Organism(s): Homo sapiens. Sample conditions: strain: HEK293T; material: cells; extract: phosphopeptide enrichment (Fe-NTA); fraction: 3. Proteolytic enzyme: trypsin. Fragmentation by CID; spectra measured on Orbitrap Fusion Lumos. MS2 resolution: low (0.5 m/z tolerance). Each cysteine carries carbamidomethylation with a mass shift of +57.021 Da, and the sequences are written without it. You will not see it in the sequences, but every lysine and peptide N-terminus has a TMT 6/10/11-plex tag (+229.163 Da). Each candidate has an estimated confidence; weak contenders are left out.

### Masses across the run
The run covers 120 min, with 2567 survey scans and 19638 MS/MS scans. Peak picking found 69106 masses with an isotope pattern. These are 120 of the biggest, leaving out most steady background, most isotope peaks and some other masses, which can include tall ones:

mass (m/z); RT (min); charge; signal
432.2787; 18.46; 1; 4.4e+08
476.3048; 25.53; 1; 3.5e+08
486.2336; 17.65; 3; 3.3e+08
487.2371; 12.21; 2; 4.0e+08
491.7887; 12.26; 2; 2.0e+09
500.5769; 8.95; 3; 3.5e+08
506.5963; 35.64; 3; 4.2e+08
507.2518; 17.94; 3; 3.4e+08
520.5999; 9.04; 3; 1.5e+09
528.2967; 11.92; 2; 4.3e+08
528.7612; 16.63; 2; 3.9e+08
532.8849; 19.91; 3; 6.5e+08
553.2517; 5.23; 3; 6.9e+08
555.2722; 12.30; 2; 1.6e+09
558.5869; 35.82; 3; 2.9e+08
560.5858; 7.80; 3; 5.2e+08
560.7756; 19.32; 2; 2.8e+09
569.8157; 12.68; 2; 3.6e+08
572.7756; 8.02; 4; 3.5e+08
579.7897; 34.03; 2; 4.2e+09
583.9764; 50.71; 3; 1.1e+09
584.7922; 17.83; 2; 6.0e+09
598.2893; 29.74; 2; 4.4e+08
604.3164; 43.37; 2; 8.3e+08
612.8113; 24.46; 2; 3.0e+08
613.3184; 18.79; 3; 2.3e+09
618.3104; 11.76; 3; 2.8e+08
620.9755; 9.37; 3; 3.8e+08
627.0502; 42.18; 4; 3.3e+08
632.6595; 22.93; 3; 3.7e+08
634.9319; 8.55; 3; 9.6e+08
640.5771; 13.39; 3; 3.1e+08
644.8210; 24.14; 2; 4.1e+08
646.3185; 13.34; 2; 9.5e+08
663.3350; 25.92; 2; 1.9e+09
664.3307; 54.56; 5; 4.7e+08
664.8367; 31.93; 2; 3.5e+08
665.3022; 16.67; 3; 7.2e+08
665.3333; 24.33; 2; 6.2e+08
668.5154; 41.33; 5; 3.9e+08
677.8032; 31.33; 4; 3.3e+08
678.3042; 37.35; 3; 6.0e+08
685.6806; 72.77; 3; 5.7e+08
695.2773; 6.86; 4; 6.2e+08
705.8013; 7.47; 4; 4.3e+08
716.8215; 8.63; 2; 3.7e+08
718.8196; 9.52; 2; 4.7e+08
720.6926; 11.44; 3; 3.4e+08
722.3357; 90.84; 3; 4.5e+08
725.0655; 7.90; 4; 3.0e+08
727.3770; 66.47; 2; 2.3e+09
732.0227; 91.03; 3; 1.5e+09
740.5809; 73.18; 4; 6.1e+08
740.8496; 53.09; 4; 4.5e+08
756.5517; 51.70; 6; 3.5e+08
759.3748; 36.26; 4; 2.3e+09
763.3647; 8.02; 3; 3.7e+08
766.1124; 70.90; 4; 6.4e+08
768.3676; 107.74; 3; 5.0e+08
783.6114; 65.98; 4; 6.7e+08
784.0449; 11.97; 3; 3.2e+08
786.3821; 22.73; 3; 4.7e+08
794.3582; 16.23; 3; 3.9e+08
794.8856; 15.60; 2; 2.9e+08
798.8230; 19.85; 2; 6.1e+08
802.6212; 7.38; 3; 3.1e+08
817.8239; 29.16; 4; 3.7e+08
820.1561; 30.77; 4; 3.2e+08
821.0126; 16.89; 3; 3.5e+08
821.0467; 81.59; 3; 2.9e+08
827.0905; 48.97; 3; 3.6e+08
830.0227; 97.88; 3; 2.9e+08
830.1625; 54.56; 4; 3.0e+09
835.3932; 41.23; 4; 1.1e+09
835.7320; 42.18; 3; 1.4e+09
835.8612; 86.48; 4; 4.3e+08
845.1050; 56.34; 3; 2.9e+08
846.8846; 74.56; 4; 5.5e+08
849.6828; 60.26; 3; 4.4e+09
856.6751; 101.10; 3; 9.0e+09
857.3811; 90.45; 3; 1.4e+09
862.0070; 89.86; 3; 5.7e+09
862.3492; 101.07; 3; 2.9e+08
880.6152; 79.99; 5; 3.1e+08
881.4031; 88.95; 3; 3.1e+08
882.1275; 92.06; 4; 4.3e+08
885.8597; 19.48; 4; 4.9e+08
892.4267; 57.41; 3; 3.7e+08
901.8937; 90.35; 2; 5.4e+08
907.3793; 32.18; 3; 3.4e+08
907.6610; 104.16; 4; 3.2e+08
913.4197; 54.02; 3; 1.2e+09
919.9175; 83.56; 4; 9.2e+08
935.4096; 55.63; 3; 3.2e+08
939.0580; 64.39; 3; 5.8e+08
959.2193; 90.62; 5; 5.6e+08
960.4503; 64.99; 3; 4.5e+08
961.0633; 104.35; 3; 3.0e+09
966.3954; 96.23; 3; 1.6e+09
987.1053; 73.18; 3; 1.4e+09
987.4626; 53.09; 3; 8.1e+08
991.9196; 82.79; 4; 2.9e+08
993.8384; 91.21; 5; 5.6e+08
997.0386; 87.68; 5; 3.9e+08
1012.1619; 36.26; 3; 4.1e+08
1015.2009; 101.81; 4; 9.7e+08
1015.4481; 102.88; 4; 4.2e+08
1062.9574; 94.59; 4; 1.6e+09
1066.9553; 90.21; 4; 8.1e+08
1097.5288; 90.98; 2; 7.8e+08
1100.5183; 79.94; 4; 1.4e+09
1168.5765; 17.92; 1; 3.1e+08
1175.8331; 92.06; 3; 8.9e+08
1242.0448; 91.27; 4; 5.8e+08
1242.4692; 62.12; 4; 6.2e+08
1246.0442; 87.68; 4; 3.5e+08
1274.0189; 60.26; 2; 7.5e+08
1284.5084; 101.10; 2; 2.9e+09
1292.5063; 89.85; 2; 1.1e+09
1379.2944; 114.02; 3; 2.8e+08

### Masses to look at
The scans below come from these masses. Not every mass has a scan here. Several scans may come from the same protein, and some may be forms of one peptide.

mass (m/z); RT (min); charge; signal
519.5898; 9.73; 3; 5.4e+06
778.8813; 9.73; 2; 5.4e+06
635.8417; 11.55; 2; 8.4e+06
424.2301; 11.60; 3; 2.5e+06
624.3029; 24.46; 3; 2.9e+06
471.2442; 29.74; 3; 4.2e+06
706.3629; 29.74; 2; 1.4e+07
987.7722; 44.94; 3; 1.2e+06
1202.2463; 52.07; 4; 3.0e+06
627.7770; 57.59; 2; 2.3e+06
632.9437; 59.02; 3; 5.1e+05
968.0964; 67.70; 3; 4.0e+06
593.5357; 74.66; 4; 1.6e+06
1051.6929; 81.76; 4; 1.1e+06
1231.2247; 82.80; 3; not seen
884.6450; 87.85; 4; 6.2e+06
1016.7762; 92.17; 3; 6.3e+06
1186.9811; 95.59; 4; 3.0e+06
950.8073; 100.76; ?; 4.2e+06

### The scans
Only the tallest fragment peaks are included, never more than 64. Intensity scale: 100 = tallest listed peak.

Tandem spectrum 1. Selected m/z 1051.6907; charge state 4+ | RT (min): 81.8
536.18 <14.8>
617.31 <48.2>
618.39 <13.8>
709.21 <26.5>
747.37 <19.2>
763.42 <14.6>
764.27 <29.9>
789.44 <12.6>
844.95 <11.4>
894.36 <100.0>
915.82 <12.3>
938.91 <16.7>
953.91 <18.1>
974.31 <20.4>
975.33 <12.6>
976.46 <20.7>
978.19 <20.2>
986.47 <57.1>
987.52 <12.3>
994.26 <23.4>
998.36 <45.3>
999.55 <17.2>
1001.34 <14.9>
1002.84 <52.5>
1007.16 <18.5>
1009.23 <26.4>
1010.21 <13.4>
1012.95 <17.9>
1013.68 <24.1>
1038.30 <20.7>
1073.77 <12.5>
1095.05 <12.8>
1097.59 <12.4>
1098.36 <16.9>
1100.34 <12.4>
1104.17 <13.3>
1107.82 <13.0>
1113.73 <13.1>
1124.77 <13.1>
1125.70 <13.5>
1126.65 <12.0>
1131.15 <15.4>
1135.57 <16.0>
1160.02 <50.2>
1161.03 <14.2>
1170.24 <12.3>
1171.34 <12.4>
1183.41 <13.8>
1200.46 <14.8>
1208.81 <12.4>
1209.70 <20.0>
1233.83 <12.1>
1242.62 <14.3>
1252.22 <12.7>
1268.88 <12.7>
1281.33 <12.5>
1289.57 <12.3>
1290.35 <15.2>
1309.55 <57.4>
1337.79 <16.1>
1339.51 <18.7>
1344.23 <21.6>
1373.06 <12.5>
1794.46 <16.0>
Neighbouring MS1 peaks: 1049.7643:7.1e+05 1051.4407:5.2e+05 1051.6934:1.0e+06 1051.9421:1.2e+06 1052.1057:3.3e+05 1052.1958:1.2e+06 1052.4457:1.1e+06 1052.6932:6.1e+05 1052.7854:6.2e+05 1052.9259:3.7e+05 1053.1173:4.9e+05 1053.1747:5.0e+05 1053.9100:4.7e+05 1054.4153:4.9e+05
What it could be: {"SMLDAGPDSWGSDAEQS[Phospho]TSGQPYPTS[Phospho]DQEGDPGSK as its M+1 isotope": 0.10, "SMLDAGPDSWGSDAEQSTS[Phospho]GQPYPTS[Phospho]DQEGDPGSK as its M+1 isotope": 0.10, "SMLDAGPDSWGS[Phospho]DAEQSTSGQPYPTS[Phospho]DQEGDPGSK as its M+1 isotope": 0.05, "SMLDAGPDSWGSDAEQST[Phospho]SGQPYPTS[Phospho]DQEGDPGSK as its M+1 isotope": 0.05}
Too few site-determining ions to place the modification firmly.
From: Ligand-dependent corepressor (LCOR, Q96JN0), if the peptide is right
Fragment annotation (best match): y4+ at 617.31; y4+ M+1 at 618.39; b5+ at 747.37; y6+ at 789.44; y14++ at 894.36; y16++ at 986.47; b8-H2O+ at 998.36; b8-H2O+ M+1 at 999.55; b21-H3PO4++ at 1160.02; b22-H3PO4++ or b21++ at 1208.81; b10+ at 1289.57; b23-H3PO4++ at 1290.35; b23++ at 1339.51

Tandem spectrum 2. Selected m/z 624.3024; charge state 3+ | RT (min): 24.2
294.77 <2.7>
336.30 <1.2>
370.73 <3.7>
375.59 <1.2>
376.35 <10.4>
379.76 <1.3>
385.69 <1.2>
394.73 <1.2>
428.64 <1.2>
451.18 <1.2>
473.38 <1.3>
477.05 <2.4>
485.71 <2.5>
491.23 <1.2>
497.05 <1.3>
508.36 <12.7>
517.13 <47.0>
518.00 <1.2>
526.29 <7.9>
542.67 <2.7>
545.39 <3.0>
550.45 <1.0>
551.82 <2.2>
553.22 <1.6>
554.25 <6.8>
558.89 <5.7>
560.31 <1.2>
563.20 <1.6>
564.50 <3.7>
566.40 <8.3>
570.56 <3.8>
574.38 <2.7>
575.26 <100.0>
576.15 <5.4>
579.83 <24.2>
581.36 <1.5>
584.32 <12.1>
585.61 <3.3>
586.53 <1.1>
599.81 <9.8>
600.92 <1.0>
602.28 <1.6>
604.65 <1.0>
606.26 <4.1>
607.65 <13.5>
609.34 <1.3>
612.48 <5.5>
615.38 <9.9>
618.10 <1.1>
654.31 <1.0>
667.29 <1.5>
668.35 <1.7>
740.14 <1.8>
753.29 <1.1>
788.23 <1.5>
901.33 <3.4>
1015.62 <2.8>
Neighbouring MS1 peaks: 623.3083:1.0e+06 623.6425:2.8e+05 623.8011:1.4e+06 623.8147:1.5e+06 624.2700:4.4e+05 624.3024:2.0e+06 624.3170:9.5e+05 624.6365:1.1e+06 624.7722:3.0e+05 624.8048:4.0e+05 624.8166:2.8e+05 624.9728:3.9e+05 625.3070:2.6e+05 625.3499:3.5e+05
What it could be: {"HEYELNST[Phospho]PDK": 0.90}
From: Protein TASOR (TASOR, Q9UK61)
Fragment annotation: y3++ at 294.77; y1+ at 376.35; y6++ at 485.71; b6++ at 508.36; b7++ at 551.82; b5+ at 901.33; b6+ at 1015.62

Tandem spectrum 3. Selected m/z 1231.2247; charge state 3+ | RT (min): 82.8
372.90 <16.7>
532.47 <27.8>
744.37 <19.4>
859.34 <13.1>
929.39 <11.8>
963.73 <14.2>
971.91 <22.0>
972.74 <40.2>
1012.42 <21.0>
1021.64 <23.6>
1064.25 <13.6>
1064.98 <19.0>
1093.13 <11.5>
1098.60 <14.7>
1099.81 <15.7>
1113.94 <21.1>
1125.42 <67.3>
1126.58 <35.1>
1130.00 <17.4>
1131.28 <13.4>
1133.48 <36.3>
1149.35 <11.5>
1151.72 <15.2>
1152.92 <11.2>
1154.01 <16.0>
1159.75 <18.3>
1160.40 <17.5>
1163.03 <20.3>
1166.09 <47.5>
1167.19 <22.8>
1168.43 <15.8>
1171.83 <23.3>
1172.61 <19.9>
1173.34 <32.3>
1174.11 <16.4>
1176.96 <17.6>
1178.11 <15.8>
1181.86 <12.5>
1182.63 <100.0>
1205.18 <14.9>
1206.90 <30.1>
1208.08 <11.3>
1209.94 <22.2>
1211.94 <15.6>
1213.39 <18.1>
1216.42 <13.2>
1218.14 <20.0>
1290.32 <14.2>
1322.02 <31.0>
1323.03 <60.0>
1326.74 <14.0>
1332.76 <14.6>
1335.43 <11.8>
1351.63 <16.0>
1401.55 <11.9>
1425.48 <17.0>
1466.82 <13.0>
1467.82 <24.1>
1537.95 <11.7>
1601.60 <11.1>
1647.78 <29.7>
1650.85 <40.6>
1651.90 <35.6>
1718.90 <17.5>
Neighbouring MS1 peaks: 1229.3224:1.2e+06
What it could be: {"APGVQMQAIPEDAIPEES[Phospho]GDEDEDDPDKR": 0.90}
From: Histone deacetylase 1 (HDAC1, Q13547)
Fragment annotation: y4++ at 372.90; y2+ at 532.47; y4+ at 744.37; y5+ at 859.34; y14++ at 972.74; b8+ at 1012.42; y15++ at 1021.64; y17++ at 1113.94; b9+ at 1125.42; b9+ M+1 at 1126.58; y28+++ at 1131.28; b20++ at 1173.34; b11+ at 1351.63; b25-H3PO4++ at 1425.48; b12+ at 1466.82; y27++ at 1647.78; b14+ at 1650.85; b14+ M+1 at 1651.90

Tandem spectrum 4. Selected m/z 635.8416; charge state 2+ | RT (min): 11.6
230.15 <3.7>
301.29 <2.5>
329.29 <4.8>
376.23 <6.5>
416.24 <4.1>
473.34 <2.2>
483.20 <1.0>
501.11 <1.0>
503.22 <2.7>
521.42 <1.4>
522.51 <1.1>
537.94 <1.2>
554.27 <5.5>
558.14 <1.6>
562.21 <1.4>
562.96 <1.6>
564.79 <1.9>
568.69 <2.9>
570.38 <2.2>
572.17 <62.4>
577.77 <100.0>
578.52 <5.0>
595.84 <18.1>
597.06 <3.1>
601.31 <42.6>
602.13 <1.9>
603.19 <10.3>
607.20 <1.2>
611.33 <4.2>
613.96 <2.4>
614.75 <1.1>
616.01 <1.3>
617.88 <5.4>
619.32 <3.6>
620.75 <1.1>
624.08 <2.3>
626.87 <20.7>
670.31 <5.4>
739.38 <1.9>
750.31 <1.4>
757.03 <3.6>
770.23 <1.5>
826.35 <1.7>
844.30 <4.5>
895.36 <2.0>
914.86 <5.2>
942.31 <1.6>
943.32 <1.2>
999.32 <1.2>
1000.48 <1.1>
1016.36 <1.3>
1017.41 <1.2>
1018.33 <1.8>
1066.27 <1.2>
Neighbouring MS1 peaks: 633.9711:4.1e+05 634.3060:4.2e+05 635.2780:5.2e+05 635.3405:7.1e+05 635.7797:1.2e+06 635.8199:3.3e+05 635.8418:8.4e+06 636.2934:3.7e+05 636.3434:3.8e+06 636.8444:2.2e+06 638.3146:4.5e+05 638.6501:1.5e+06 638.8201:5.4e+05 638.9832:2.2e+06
What it could be: {"VSSS[Phospho]PQK": 0.95}
From: Retinoic acid-induced protein 1 (RAI1, Q7Z5J4)
Fragment annotation: a1+ at 301.29; b1+ at 329.29; y1+ at 376.23; b2+ at 416.24; b3+ at 503.22; b4-H3PO4+ at 572.17; y3+ at 601.31; y3+ M+1 at 602.13; prec-H2O++ at 626.87; y6-H3PO4+ at 844.30

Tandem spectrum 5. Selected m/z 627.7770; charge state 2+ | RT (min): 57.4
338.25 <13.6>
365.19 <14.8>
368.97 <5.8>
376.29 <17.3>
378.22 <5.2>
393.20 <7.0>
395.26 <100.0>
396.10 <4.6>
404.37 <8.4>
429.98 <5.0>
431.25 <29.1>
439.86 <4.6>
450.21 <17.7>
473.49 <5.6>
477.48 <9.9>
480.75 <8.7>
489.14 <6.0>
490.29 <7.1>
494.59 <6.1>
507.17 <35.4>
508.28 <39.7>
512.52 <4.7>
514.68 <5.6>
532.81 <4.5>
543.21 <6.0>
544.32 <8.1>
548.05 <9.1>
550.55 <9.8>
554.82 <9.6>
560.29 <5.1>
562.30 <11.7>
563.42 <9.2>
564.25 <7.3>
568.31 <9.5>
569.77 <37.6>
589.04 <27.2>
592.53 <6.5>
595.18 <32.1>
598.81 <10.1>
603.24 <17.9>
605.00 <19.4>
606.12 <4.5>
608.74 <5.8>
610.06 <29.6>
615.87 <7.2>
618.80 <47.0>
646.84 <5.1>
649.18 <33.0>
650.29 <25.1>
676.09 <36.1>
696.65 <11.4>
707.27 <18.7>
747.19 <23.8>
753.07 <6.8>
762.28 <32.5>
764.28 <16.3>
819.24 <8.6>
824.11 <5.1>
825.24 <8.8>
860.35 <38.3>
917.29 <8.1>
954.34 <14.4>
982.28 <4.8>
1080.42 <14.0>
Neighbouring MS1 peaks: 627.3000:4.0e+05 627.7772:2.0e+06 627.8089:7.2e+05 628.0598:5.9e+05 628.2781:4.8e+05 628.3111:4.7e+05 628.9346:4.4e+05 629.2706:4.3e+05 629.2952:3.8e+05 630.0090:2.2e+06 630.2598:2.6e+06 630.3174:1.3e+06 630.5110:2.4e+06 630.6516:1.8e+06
What it could be: {"AHS[Phospho]CLSDR": 0.95}
From: L-amino-acid oxidase (IL4I1, Q96RQ9)
Fragment annotation: y4+ at 490.29; b3-H3PO4+ at 507.17; prec-H2O++ at 618.80; b4-H2O+ at 747.19; b5-H2O+ at 860.35; y7+ at 954.34; b7-H3PO4+ at 982.28; b7+ at 1080.42

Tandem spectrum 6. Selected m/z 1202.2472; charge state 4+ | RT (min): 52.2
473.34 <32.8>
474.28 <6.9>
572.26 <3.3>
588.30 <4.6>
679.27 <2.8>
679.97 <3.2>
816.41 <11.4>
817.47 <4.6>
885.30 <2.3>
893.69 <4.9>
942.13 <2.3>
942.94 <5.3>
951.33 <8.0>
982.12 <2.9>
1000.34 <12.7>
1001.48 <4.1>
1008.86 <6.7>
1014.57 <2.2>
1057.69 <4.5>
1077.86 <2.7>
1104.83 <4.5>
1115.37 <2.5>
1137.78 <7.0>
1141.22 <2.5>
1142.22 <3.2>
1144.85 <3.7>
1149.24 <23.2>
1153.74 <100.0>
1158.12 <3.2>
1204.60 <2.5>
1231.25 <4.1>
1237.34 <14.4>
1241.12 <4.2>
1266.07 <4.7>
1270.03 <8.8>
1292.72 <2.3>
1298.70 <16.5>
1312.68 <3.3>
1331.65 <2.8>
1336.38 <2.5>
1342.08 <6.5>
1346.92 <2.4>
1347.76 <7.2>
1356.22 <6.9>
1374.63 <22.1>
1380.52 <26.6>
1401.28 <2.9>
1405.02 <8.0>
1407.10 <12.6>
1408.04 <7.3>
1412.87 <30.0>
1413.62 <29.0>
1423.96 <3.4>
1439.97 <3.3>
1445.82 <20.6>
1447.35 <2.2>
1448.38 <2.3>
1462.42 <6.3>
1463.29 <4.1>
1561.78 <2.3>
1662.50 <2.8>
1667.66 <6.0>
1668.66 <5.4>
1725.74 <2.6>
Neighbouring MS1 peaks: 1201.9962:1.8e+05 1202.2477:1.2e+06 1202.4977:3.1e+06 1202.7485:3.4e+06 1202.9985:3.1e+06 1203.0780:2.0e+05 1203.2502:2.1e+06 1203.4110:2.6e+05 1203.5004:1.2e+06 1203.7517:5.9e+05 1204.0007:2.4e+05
What it could be: {"LGGDEDGYEEEEDENSRQS[Phospho]EDDDS[Phospho]ETEKPEADDPK": 0.45, "LGGDEDGYEEEEDENS[Phospho]RQSEDDDS[Phospho]ETEKPEADDPK": 0.25, "LGGDEDGYEEEEDENSRQS[Phospho]EDDDSET[Phospho]EKPEADDPK": 0.05}
Too few site-determining ions to place the modification firmly.
From: SAP30-binding protein (SAP30BP, Q9UHR5), if the peptide is right
Fragment annotation (best match): y2+ at 473.34; y2+ M+1 at 474.28; b4+ at 572.26; y3+ at 588.30; b6+ at 816.41; b6+ M+1 at 817.47; y12-H3PO4++ at 893.69; y13-H3PO4++ at 951.33; y7+ or y13++ at 1000.34; b21++ at 1346.92; b32-H3PO4+++ at 1374.63; b32+++ at 1407.10; b33-H3PO4+++ or b23-H3PO4++ at 1412.87; b13+ at 1667.66; b13+ M+1 at 1668.66

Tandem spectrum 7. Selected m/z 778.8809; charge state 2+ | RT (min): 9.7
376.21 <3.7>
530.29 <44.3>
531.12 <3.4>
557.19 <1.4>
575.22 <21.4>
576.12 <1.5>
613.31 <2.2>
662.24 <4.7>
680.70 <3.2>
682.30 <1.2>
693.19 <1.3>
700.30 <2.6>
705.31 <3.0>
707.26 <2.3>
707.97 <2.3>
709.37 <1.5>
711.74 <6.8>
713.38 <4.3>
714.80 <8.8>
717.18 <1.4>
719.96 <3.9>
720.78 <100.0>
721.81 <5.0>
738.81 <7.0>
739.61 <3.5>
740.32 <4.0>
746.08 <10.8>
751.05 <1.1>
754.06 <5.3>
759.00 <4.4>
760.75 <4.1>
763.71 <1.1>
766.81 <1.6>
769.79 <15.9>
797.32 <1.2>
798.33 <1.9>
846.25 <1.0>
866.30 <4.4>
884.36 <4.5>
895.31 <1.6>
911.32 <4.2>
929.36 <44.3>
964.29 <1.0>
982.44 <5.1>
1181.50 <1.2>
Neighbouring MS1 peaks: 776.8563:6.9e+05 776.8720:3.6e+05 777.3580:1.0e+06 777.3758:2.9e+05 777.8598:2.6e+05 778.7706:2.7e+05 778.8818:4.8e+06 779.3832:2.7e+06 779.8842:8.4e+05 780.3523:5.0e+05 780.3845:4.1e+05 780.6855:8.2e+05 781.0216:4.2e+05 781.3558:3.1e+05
What it could be: {"ETDSPST[Phospho]PGK": 0.98}
From: Retinoic acid-induced protein 1 (RAI1, Q7Z5J4)
Fragment annotation: y1+ at 376.21; y3+ at 530.29; y3+ M+1 at 531.12; b3-H2O+ at 557.19; b3+ at 575.22; b3+ M+1 at 576.12; y4-H3PO4+ at 613.31; b4+ at 662.24; y5-H3PO4+ at 700.30; prec-H2O++ at 769.79; y6-H3PO4+ at 797.32; y7-H3PO4+ at 884.36; b7-H3PO4+ at 929.36; y7+ at 982.44

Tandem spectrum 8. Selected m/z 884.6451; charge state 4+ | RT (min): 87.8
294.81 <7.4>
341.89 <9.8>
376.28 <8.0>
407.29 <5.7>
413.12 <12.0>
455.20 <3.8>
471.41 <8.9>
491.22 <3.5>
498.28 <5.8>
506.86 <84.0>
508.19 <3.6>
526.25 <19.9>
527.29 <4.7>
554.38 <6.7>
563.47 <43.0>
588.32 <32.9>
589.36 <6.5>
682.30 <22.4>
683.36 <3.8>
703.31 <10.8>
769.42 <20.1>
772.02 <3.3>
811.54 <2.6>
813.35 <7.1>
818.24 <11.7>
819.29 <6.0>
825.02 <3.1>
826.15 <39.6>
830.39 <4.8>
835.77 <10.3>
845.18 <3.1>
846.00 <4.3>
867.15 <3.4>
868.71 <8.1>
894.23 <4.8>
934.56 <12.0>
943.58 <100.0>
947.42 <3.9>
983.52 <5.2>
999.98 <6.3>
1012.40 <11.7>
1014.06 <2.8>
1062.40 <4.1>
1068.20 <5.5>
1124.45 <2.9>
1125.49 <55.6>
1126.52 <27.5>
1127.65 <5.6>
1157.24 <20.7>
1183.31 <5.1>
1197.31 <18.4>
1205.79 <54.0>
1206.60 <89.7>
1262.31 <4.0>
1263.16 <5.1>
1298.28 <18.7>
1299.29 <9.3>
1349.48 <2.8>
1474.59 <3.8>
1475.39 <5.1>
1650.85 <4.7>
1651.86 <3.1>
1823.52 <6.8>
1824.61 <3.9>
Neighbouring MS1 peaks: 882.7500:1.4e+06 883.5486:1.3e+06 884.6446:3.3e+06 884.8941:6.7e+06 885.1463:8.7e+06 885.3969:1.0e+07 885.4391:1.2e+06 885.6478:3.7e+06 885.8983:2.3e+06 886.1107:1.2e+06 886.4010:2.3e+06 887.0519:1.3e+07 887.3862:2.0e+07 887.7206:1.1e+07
Compared with scan 3, the neutral mass is about 156.10 Da lighter. Shared peaks include scan 3's b8+, b9+ and b14+. Moved by the same mass, divided by the ion's charge: that scan's y2+ to 376.28 (y1+ here), y4+ to 588.32 (y3+ here), y4++ to 294.81 (y3++ here), y5+ to 703.31 (y4+ here), y15++ to 943.58 (y14++ here).
What it could be: {"APGVQMQAIPEDAIPEES[Phospho]GDEDEDDPDK": 0.99}
From: Histone deacetylase 1 (HDAC1, Q13547)
Fragment annotation: y3++ at 294.81; b5++ at 341.89; y1+ at 376.28; b3+ at 455.20; b7++ at 471.41; y2+ at 491.22; b8++ at 506.86; a4+ at 526.25; b4+ at 554.38; b9++ at 563.47; y3+ at 588.32; y3+ M+1 at 589.36; b5+ at 682.30; b5+ M+1 at 683.36; y4+ at 703.31; b13++ at 769.42; b6+ at 813.35; y5+ at 818.24; y5+ M+1 at 819.29; b14++ at 826.15; y12++ at 830.39; y13-H3PO4++ at 846.00; y14-H3PO4++ at 894.23; y14-H2O++ or y14-NH3++ at 934.56; y14++ at 943.58; y6+ at 947.42; y15++ at 999.98; b8+ at 1012.40; y7+ at 1062.40; b20-H3PO4++ at 1124.45; b9+ at 1125.49; b9+ M+1 at 1126.52; y18++ or y19-H3PO4++ at 1157.24; y19-NH3++ or y19-H2O++ at 1197.31; y19++ at 1205.79; y20++ at 1262.31; y21++ at 1298.28; b14+ at 1650.85; b14+ M+1 at 1651.86

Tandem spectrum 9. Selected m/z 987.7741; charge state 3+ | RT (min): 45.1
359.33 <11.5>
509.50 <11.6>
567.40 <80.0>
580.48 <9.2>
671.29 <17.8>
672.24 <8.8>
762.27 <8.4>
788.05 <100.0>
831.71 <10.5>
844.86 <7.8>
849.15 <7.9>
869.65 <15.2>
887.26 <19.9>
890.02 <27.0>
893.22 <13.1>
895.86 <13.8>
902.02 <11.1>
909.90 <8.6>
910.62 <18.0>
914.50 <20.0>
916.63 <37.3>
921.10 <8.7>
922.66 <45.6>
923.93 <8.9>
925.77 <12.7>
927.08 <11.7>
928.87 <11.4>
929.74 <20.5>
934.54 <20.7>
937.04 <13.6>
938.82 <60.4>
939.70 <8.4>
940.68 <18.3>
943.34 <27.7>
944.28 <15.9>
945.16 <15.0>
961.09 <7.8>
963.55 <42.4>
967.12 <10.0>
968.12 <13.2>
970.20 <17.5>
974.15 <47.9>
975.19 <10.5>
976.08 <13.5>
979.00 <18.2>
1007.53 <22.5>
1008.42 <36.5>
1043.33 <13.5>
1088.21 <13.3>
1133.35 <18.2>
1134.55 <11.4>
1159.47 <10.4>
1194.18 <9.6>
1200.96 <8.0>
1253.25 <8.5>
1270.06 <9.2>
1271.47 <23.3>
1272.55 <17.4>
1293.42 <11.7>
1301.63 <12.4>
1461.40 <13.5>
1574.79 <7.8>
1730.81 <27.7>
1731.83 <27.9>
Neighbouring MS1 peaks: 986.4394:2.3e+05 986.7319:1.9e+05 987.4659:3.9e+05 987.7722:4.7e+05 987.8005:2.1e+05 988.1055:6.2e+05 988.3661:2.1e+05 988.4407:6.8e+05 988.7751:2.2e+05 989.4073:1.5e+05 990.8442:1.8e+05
What it could be: {"QAEDTISNASSQLSS[Phospho]PPTS[Phospho]PQSSPR": 0.75, "QAEDTISNASSQLS[Phospho]SPPTS[Phospho]PQSSPR": 0.10, "QAEDTISNASSQLSS[Phospho]PPT[Phospho]SPQSSPR": 0.05}
Too few site-determining ions to place the modification firmly.
From: Isoform 2 of Rap guanine nucleotide exchange factor 2 (RAPGEF2, Q9Y4G8-2) (or a close relative)
Fragment annotation (best match): y10++ at 567.40; y6+ at 671.29; y6+ M+1 at 672.24; b13++ at 788.05; b14++ at 831.71; y15-H2O++ at 849.15; b6+ at 887.26; y16++ at 902.02; b16-H3PO4++ at 914.50; b16++ at 963.55; b7+ at 974.15; b7+ M+1 at 975.19; b8+ at 1088.21; y10+ at 1133.35; y10+ M+1 at 1134.55; b9+ at 1159.47; b22-H3PO4++ or y24-H3PO4++ at 1253.25; b12+ at 1461.40; b13+ at 1574.79

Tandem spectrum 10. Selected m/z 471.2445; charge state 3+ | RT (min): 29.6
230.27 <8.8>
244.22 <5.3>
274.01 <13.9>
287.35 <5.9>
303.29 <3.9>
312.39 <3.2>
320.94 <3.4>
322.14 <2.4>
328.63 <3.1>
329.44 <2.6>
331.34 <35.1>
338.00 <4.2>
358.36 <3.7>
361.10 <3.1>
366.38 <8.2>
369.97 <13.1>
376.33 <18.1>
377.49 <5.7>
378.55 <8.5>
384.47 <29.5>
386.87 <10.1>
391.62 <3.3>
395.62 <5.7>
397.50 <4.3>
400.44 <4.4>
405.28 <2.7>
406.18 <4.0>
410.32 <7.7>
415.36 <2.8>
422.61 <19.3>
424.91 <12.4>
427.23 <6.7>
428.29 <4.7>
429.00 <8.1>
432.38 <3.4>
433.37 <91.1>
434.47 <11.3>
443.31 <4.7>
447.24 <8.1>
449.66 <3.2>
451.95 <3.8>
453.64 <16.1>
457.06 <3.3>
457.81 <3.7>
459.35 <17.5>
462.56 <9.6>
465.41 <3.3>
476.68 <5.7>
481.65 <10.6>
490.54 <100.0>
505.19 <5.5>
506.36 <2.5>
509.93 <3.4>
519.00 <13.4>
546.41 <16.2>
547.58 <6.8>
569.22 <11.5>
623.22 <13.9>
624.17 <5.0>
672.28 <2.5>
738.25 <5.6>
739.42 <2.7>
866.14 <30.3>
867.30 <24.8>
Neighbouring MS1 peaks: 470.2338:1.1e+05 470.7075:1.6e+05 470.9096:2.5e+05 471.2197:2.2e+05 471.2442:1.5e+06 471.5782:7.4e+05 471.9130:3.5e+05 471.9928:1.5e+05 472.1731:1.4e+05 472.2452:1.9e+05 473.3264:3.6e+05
What it could be: {"S[Phospho]PEDQLGK": 0.99}
From: Protein TASOR (TASOR, Q9UK61)
Fragment annotation: y3++ at 274.01; b4++ at 369.97; y1+ at 376.33; y1+ M+1 at 377.49; b5-H2O++ at 424.91; y2+ at 433.37; y2+ M+1 at 434.47; b6++ at 490.54; b7++ at 519.00; y3+ at 546.41; y3+ M+1 at 547.58; b3+ at 623.22; b3+ M+1 at 624.17; b4+ at 738.25; b4+ M+1 at 739.42

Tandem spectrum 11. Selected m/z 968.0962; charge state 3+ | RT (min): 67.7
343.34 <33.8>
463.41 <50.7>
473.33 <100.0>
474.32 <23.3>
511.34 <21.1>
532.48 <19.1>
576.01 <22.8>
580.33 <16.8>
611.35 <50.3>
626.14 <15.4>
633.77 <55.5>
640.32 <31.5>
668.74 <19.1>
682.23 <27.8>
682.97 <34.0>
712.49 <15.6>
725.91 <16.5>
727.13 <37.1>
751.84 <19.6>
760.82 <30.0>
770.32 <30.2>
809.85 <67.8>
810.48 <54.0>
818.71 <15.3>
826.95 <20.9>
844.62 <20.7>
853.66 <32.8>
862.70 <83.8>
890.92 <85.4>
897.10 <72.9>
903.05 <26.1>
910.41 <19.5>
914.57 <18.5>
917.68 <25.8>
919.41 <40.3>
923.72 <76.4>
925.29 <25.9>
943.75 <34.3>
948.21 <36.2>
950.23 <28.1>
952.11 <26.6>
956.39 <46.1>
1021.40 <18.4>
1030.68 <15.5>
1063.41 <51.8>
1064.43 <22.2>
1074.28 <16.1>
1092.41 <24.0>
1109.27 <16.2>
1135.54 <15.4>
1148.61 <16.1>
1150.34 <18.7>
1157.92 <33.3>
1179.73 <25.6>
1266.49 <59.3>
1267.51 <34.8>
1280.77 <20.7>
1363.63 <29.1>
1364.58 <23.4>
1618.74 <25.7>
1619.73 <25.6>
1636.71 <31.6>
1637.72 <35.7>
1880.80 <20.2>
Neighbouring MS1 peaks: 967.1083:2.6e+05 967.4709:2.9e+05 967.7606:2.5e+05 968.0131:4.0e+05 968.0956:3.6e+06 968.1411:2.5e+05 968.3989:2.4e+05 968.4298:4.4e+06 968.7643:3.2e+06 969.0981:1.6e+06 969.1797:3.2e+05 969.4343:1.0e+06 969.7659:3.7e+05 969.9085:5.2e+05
What it could be: {"LPAS[Phospho]PSGSEDLSSVSS[Phospho]SPTSS[Phospho]PK": 0.40, "LPAS[Phospho]PSGSEDLSSVSSS[Phospho]PTSS[Phospho]PK": 0.35, "LPAS[Phospho]PSGSEDLSSVS[Phospho]SSPTSS[Phospho]PK": 0.10}
Too few site-determining ions to place the modification firmly.
From: KAT8 regulatory NSL complex subunit 3 (KANSL3, Q9P2N6)
Fragment annotation (best match): b1+ at 343.34; y6++ at 463.41; y2+ at 473.33; y2+ M+1 at 474.32; b3+ at 511.34; b4-H3PO4+ at 580.33; y9++ or b11-H3PO4++ at 633.77; y3+ at 640.32; b11++ at 682.23; b12++ at 725.91; y11++ at 727.13; y12++ at 770.32; b14-H2O++ at 809.85; y13++ at 826.95; b15-H2O++ at 853.66; b15++ at 862.70; b16-H3PO4++ at 897.10; y7-H3PO4+ at 914.57; b7+ at 919.41; y17++ at 1021.40; b9+ at 1135.54; y9+ at 1266.49; y9+ M+1 at 1267.51; y22++ at 1280.77; b11+ at 1363.63; b11+ M+1 at 1364.58; b14-H2O+ at 1618.74; b14-H2O+ M+1 at 1619.73; b14+ at 1636.71; b14+ M+1 at 1637.72

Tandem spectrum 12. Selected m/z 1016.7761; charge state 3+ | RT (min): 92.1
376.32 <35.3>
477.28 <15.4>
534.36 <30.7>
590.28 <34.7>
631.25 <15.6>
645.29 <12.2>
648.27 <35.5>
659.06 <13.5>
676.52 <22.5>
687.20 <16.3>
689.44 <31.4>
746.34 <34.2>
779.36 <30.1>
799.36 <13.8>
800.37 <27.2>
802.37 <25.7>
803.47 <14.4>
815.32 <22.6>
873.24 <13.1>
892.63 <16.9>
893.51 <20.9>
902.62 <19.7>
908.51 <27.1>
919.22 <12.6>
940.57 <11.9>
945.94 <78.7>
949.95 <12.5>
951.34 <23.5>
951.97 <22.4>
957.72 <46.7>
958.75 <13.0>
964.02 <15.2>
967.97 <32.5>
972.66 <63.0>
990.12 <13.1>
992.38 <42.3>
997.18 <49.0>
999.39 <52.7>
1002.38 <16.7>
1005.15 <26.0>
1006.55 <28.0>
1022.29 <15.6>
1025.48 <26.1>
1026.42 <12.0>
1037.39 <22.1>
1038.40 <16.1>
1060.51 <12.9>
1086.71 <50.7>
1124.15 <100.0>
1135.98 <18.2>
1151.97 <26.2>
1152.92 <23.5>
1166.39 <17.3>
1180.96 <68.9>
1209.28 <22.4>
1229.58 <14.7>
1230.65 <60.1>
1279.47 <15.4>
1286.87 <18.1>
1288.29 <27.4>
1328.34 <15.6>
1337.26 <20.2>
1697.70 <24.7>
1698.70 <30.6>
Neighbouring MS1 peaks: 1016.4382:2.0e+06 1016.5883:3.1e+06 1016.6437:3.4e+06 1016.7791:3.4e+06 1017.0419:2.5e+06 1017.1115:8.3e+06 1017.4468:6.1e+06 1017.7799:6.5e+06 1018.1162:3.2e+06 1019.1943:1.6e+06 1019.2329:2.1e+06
What it could be: {"LQQFS[Phospho]PLS[Phospho]DYEGQEEEMNGTK": 0.90, "LQQFS[Phospho]PLSDY[Phospho]EGQEEEMNGTK": 0.05}
Too few site-determining ions to place the modification firmly.
From: Protein TASOR (TASOR, Q9UK61)
Fragment annotation (best match): y1+ at 376.32; y2+ at 477.28; y3+ at 534.36; y4-NH3+ at 631.25; y4+ at 648.27; y10++ at 676.52; b4+ at 746.34; y5+ at 779.36; b11-H3PO4++ at 800.37; b5-H3PO4+ at 815.32; y6+ at 908.51; b14-H3PO4++ at 957.72; b6-H2O+ at 992.38; b14++ at 1006.55; b15-H3PO4++ at 1022.29; b7-H3PO4+ at 1025.48; b7-H3PO4+ M+1 at 1026.42; y7+ at 1037.39; y7+ M+1 at 1038.40; b16-H3PO4++ at 1086.71; y17++ or b17-H3PO4++ at 1151.97; y8+ at 1166.39; b18-H3PO4++ at 1209.28; b19++ at 1286.87; b20-H3PO4++ at 1288.29; b20++ at 1337.26; b11+ at 1697.70; b11+ M+1 at 1698.70

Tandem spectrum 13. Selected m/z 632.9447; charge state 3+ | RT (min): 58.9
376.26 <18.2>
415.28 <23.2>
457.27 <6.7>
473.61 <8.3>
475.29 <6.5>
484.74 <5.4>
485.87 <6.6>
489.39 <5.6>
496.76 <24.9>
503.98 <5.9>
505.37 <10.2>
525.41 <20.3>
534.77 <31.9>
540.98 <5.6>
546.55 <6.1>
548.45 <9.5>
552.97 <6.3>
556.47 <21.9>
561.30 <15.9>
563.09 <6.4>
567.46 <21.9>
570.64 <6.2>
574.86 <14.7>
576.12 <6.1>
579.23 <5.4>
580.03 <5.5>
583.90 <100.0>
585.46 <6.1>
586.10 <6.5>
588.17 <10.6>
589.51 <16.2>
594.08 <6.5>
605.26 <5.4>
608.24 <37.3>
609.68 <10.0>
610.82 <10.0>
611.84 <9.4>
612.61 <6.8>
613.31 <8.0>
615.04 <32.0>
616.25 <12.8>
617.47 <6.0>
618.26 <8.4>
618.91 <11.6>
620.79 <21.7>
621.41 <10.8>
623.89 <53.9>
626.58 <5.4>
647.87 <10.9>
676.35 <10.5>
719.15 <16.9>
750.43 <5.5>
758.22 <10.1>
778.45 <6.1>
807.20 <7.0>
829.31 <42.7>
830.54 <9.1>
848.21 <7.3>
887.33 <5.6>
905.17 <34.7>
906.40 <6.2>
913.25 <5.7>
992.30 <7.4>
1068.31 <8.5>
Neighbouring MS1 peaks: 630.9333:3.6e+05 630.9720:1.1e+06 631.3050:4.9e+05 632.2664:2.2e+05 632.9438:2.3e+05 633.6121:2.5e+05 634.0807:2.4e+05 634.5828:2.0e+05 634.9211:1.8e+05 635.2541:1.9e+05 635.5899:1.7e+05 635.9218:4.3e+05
What it could be: {"GGLVSDAYGEDDFS[Phospho]R": 0.99}
From: SAP30-binding protein (SAP30BP, Q9UHR5)
Fragment annotation: b7++ at 415.28; b3+ at 457.27; y8-H3PO4++ at 485.87; b8++ at 496.76; b9++ at 525.41; y8++ at 534.77; b4+ at 556.47; y9-H2O++ at 561.30; y4-H2O+ at 586.10; y5+ at 719.15; b6+ at 758.22; b13++ at 778.45; y7-H3PO4+ at 807.20; b7+ at 829.31; y6+ at 848.21; y7+ at 905.17; b8+ at 992.30; y8+ at 1068.31

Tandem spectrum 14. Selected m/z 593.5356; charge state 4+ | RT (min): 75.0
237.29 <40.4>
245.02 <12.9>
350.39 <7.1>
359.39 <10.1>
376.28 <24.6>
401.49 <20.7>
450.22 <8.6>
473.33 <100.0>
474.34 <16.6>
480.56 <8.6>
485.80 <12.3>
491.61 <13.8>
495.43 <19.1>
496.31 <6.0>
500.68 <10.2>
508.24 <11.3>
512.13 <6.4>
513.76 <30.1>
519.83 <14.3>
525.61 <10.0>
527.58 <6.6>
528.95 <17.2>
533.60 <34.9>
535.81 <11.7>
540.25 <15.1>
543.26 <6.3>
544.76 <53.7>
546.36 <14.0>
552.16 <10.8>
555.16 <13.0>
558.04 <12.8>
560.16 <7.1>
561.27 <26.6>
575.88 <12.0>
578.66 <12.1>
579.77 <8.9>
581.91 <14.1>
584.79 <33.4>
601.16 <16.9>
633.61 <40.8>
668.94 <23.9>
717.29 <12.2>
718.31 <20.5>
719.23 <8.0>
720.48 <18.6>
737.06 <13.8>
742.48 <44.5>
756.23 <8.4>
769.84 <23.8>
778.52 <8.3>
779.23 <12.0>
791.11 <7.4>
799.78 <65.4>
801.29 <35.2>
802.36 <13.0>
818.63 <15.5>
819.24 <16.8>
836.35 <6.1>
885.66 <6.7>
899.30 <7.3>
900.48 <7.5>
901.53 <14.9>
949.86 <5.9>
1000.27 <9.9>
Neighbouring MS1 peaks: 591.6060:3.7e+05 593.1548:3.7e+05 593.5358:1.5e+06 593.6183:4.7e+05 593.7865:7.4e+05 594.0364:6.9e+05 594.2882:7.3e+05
What it could be: {"DYPLT[Phospho]PPPS[Phospho]PTVDEPK": 0.50, "DYPLTPPPS[Phospho]PT[Phospho]VDEPK": 0.30}
Too few site-determining ions to place the modification firmly.
From: Intermembrane lipid transfer protein VPS13D (VPS13D, Q5THJ4)
Fragment annotation (best match): y2++ at 237.29; y4++ or y1-NH3+ at 359.39; y1+ at 376.28; y2+ at 473.33; y2+ M+1 at 474.34; b2+ at 508.24; y4+ at 717.29; b4+ at 718.31; b4+ M+1 at 719.23; y11++ at 737.06; b11++ or y12-H3PO4++ at 778.52; b12-H3PO4++ at 779.23; b5-H3PO4+ at 801.29; b5-H3PO4+ M+1 at 802.36; b13-H3PO4++ at 836.35; b13++ at 885.66; b5+ at 899.30; y6-NH3+ at 900.48

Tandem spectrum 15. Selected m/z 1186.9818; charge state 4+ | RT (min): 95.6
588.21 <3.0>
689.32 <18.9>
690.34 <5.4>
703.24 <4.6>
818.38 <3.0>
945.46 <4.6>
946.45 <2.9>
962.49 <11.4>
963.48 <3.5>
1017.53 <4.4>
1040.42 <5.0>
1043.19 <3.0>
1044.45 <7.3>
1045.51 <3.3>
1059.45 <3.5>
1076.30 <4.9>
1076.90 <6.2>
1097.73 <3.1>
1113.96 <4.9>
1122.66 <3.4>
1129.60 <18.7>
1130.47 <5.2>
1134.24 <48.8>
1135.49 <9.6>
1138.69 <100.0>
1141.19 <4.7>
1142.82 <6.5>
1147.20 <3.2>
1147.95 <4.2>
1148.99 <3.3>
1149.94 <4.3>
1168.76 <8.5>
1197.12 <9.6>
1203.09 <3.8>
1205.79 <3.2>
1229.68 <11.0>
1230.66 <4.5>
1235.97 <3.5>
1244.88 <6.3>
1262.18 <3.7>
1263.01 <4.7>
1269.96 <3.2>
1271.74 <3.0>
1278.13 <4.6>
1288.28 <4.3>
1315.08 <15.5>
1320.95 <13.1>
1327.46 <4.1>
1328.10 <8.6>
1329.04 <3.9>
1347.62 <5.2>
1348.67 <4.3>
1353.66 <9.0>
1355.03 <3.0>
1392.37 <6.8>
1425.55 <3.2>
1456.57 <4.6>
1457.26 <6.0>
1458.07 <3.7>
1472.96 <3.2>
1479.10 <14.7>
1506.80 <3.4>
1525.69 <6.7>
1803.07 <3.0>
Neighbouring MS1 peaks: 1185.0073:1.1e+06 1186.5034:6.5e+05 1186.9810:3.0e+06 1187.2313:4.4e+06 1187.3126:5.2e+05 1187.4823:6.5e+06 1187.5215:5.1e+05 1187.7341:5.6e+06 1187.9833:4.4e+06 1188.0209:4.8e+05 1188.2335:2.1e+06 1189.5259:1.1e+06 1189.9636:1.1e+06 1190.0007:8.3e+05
What it could be: {"QDDDLEVPAYEDIFRDEEEDEEHS[Phospho]GNDS[Phospho]DGSEPSEK": 0.60, "QDDDLEVPAYEDIFRDEEEDEEHS[Phospho]GNDSDGS[Phospho]EPSEK": 0.15, "QDDDLEVPAYEDIFRDEEEDEEHSGNDS[Phospho]DGS[Phospho]EPSEK": 0.10}
Too few site-determining ions to place the modification firmly.
From: Cell division control protein 45 homolog (CDC45, O75419)
Fragment annotation (best match): b3+ at 588.21; y4+ at 689.32; y4+ M+1 at 690.34; b4+ at 703.24; y5+ at 818.38; y7+ at 962.49; y7+ M+1 at 963.48; b7+ at 1044.45; b7+ M+1 at 1045.51; y8-H2O+ at 1059.45; b26+++ at 1129.60; y18++ at 1168.76

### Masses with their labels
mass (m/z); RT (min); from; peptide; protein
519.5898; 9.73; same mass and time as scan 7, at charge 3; ETDSPST[Phospho]PGK; RAI1
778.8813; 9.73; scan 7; ETDSPST[Phospho]PGK; RAI1
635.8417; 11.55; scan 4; VSSS[Phospho]PQK; RAI1
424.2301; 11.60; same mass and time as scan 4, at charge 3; VSSS[Phospho]PQK; RAI1
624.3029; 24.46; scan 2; HEYELNST[Phospho]PDK; TASOR
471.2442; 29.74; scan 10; S[Phospho]PEDQLGK; TASOR
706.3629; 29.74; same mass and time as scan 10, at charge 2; S[Phospho]PEDQLGK; TASOR
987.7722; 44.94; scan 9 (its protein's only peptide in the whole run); QAEDTISNASSQLSS[Phospho]PPTS[Phospho]PQSSPR (site uncertain); RAPGEF2 (or a close relative) (rests on one peptide)
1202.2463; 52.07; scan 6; LGGDEDGYEEEEDENSRQS[Phospho]EDDDS[Phospho]ETEKPEADDPK (only a guess); SAP30BP, if the peptide is right
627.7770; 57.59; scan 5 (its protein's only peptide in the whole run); AHS[Phospho]CLSDR; IL4I1 (rests on one peptide)
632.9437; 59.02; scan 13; GGLVSDAYGEDDFS[Phospho]R; SAP30BP
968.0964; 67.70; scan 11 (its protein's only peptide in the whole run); LPAS[Phospho]PSGSEDLSSVSS[Phospho]SPTSS[Phospho]PK (site uncertain); KANSL3 (rests on one peptide)
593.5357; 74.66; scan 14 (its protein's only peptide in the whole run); DYPLT[Phospho]PPPS[Phospho]PTVDEPK (site uncertain); VPS13D (rests on one peptide)
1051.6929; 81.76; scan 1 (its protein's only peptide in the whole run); SMLDAGPDSWGSDAEQS[Phospho]TSGQPYPTS[Phospho]DQEGDPGSK as its M+1 isotope (only a guess); LCOR, if the peptide is right (rests on one peptide)
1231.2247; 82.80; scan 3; APGVQMQAIPEDAIPEES[Phospho]GDEDEDDPDKR; HDAC1
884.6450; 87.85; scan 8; APGVQMQAIPEDAIPEES[Phospho]GDEDEDDPDK; HDAC1
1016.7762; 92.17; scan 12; LQQFS[Phospho]PLS[Phospho]DYEGQEEEMNGTK (site uncertain); TASOR
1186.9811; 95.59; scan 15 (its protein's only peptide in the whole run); QDDDLEVPAYEDIFRDEEEDEEHS[Phospho]GNDS[Phospho]DGSEPSEK (site uncertain); CDC45 (rests on one peptide)
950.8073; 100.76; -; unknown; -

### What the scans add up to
- Scans 2, 10 and 12: 3 peptides of Protein TASOR (TASOR, Q9UK61). These scans cover residues 629-649, 812-822 and 927-934 of its 1670 residues.
- Scans 3 and 8: 2 peptides of Histone deacetylase 1 (HDAC1, Q13547). These scans cover residues 376-404 of its 482 residues.
- Scans 4 and 7: 2 peptides of Retinoic acid-induced protein 1 (RAI1, Q7Z5J4). These scans cover residues 1130-1139 and 1189-1195 of its 1906 residues.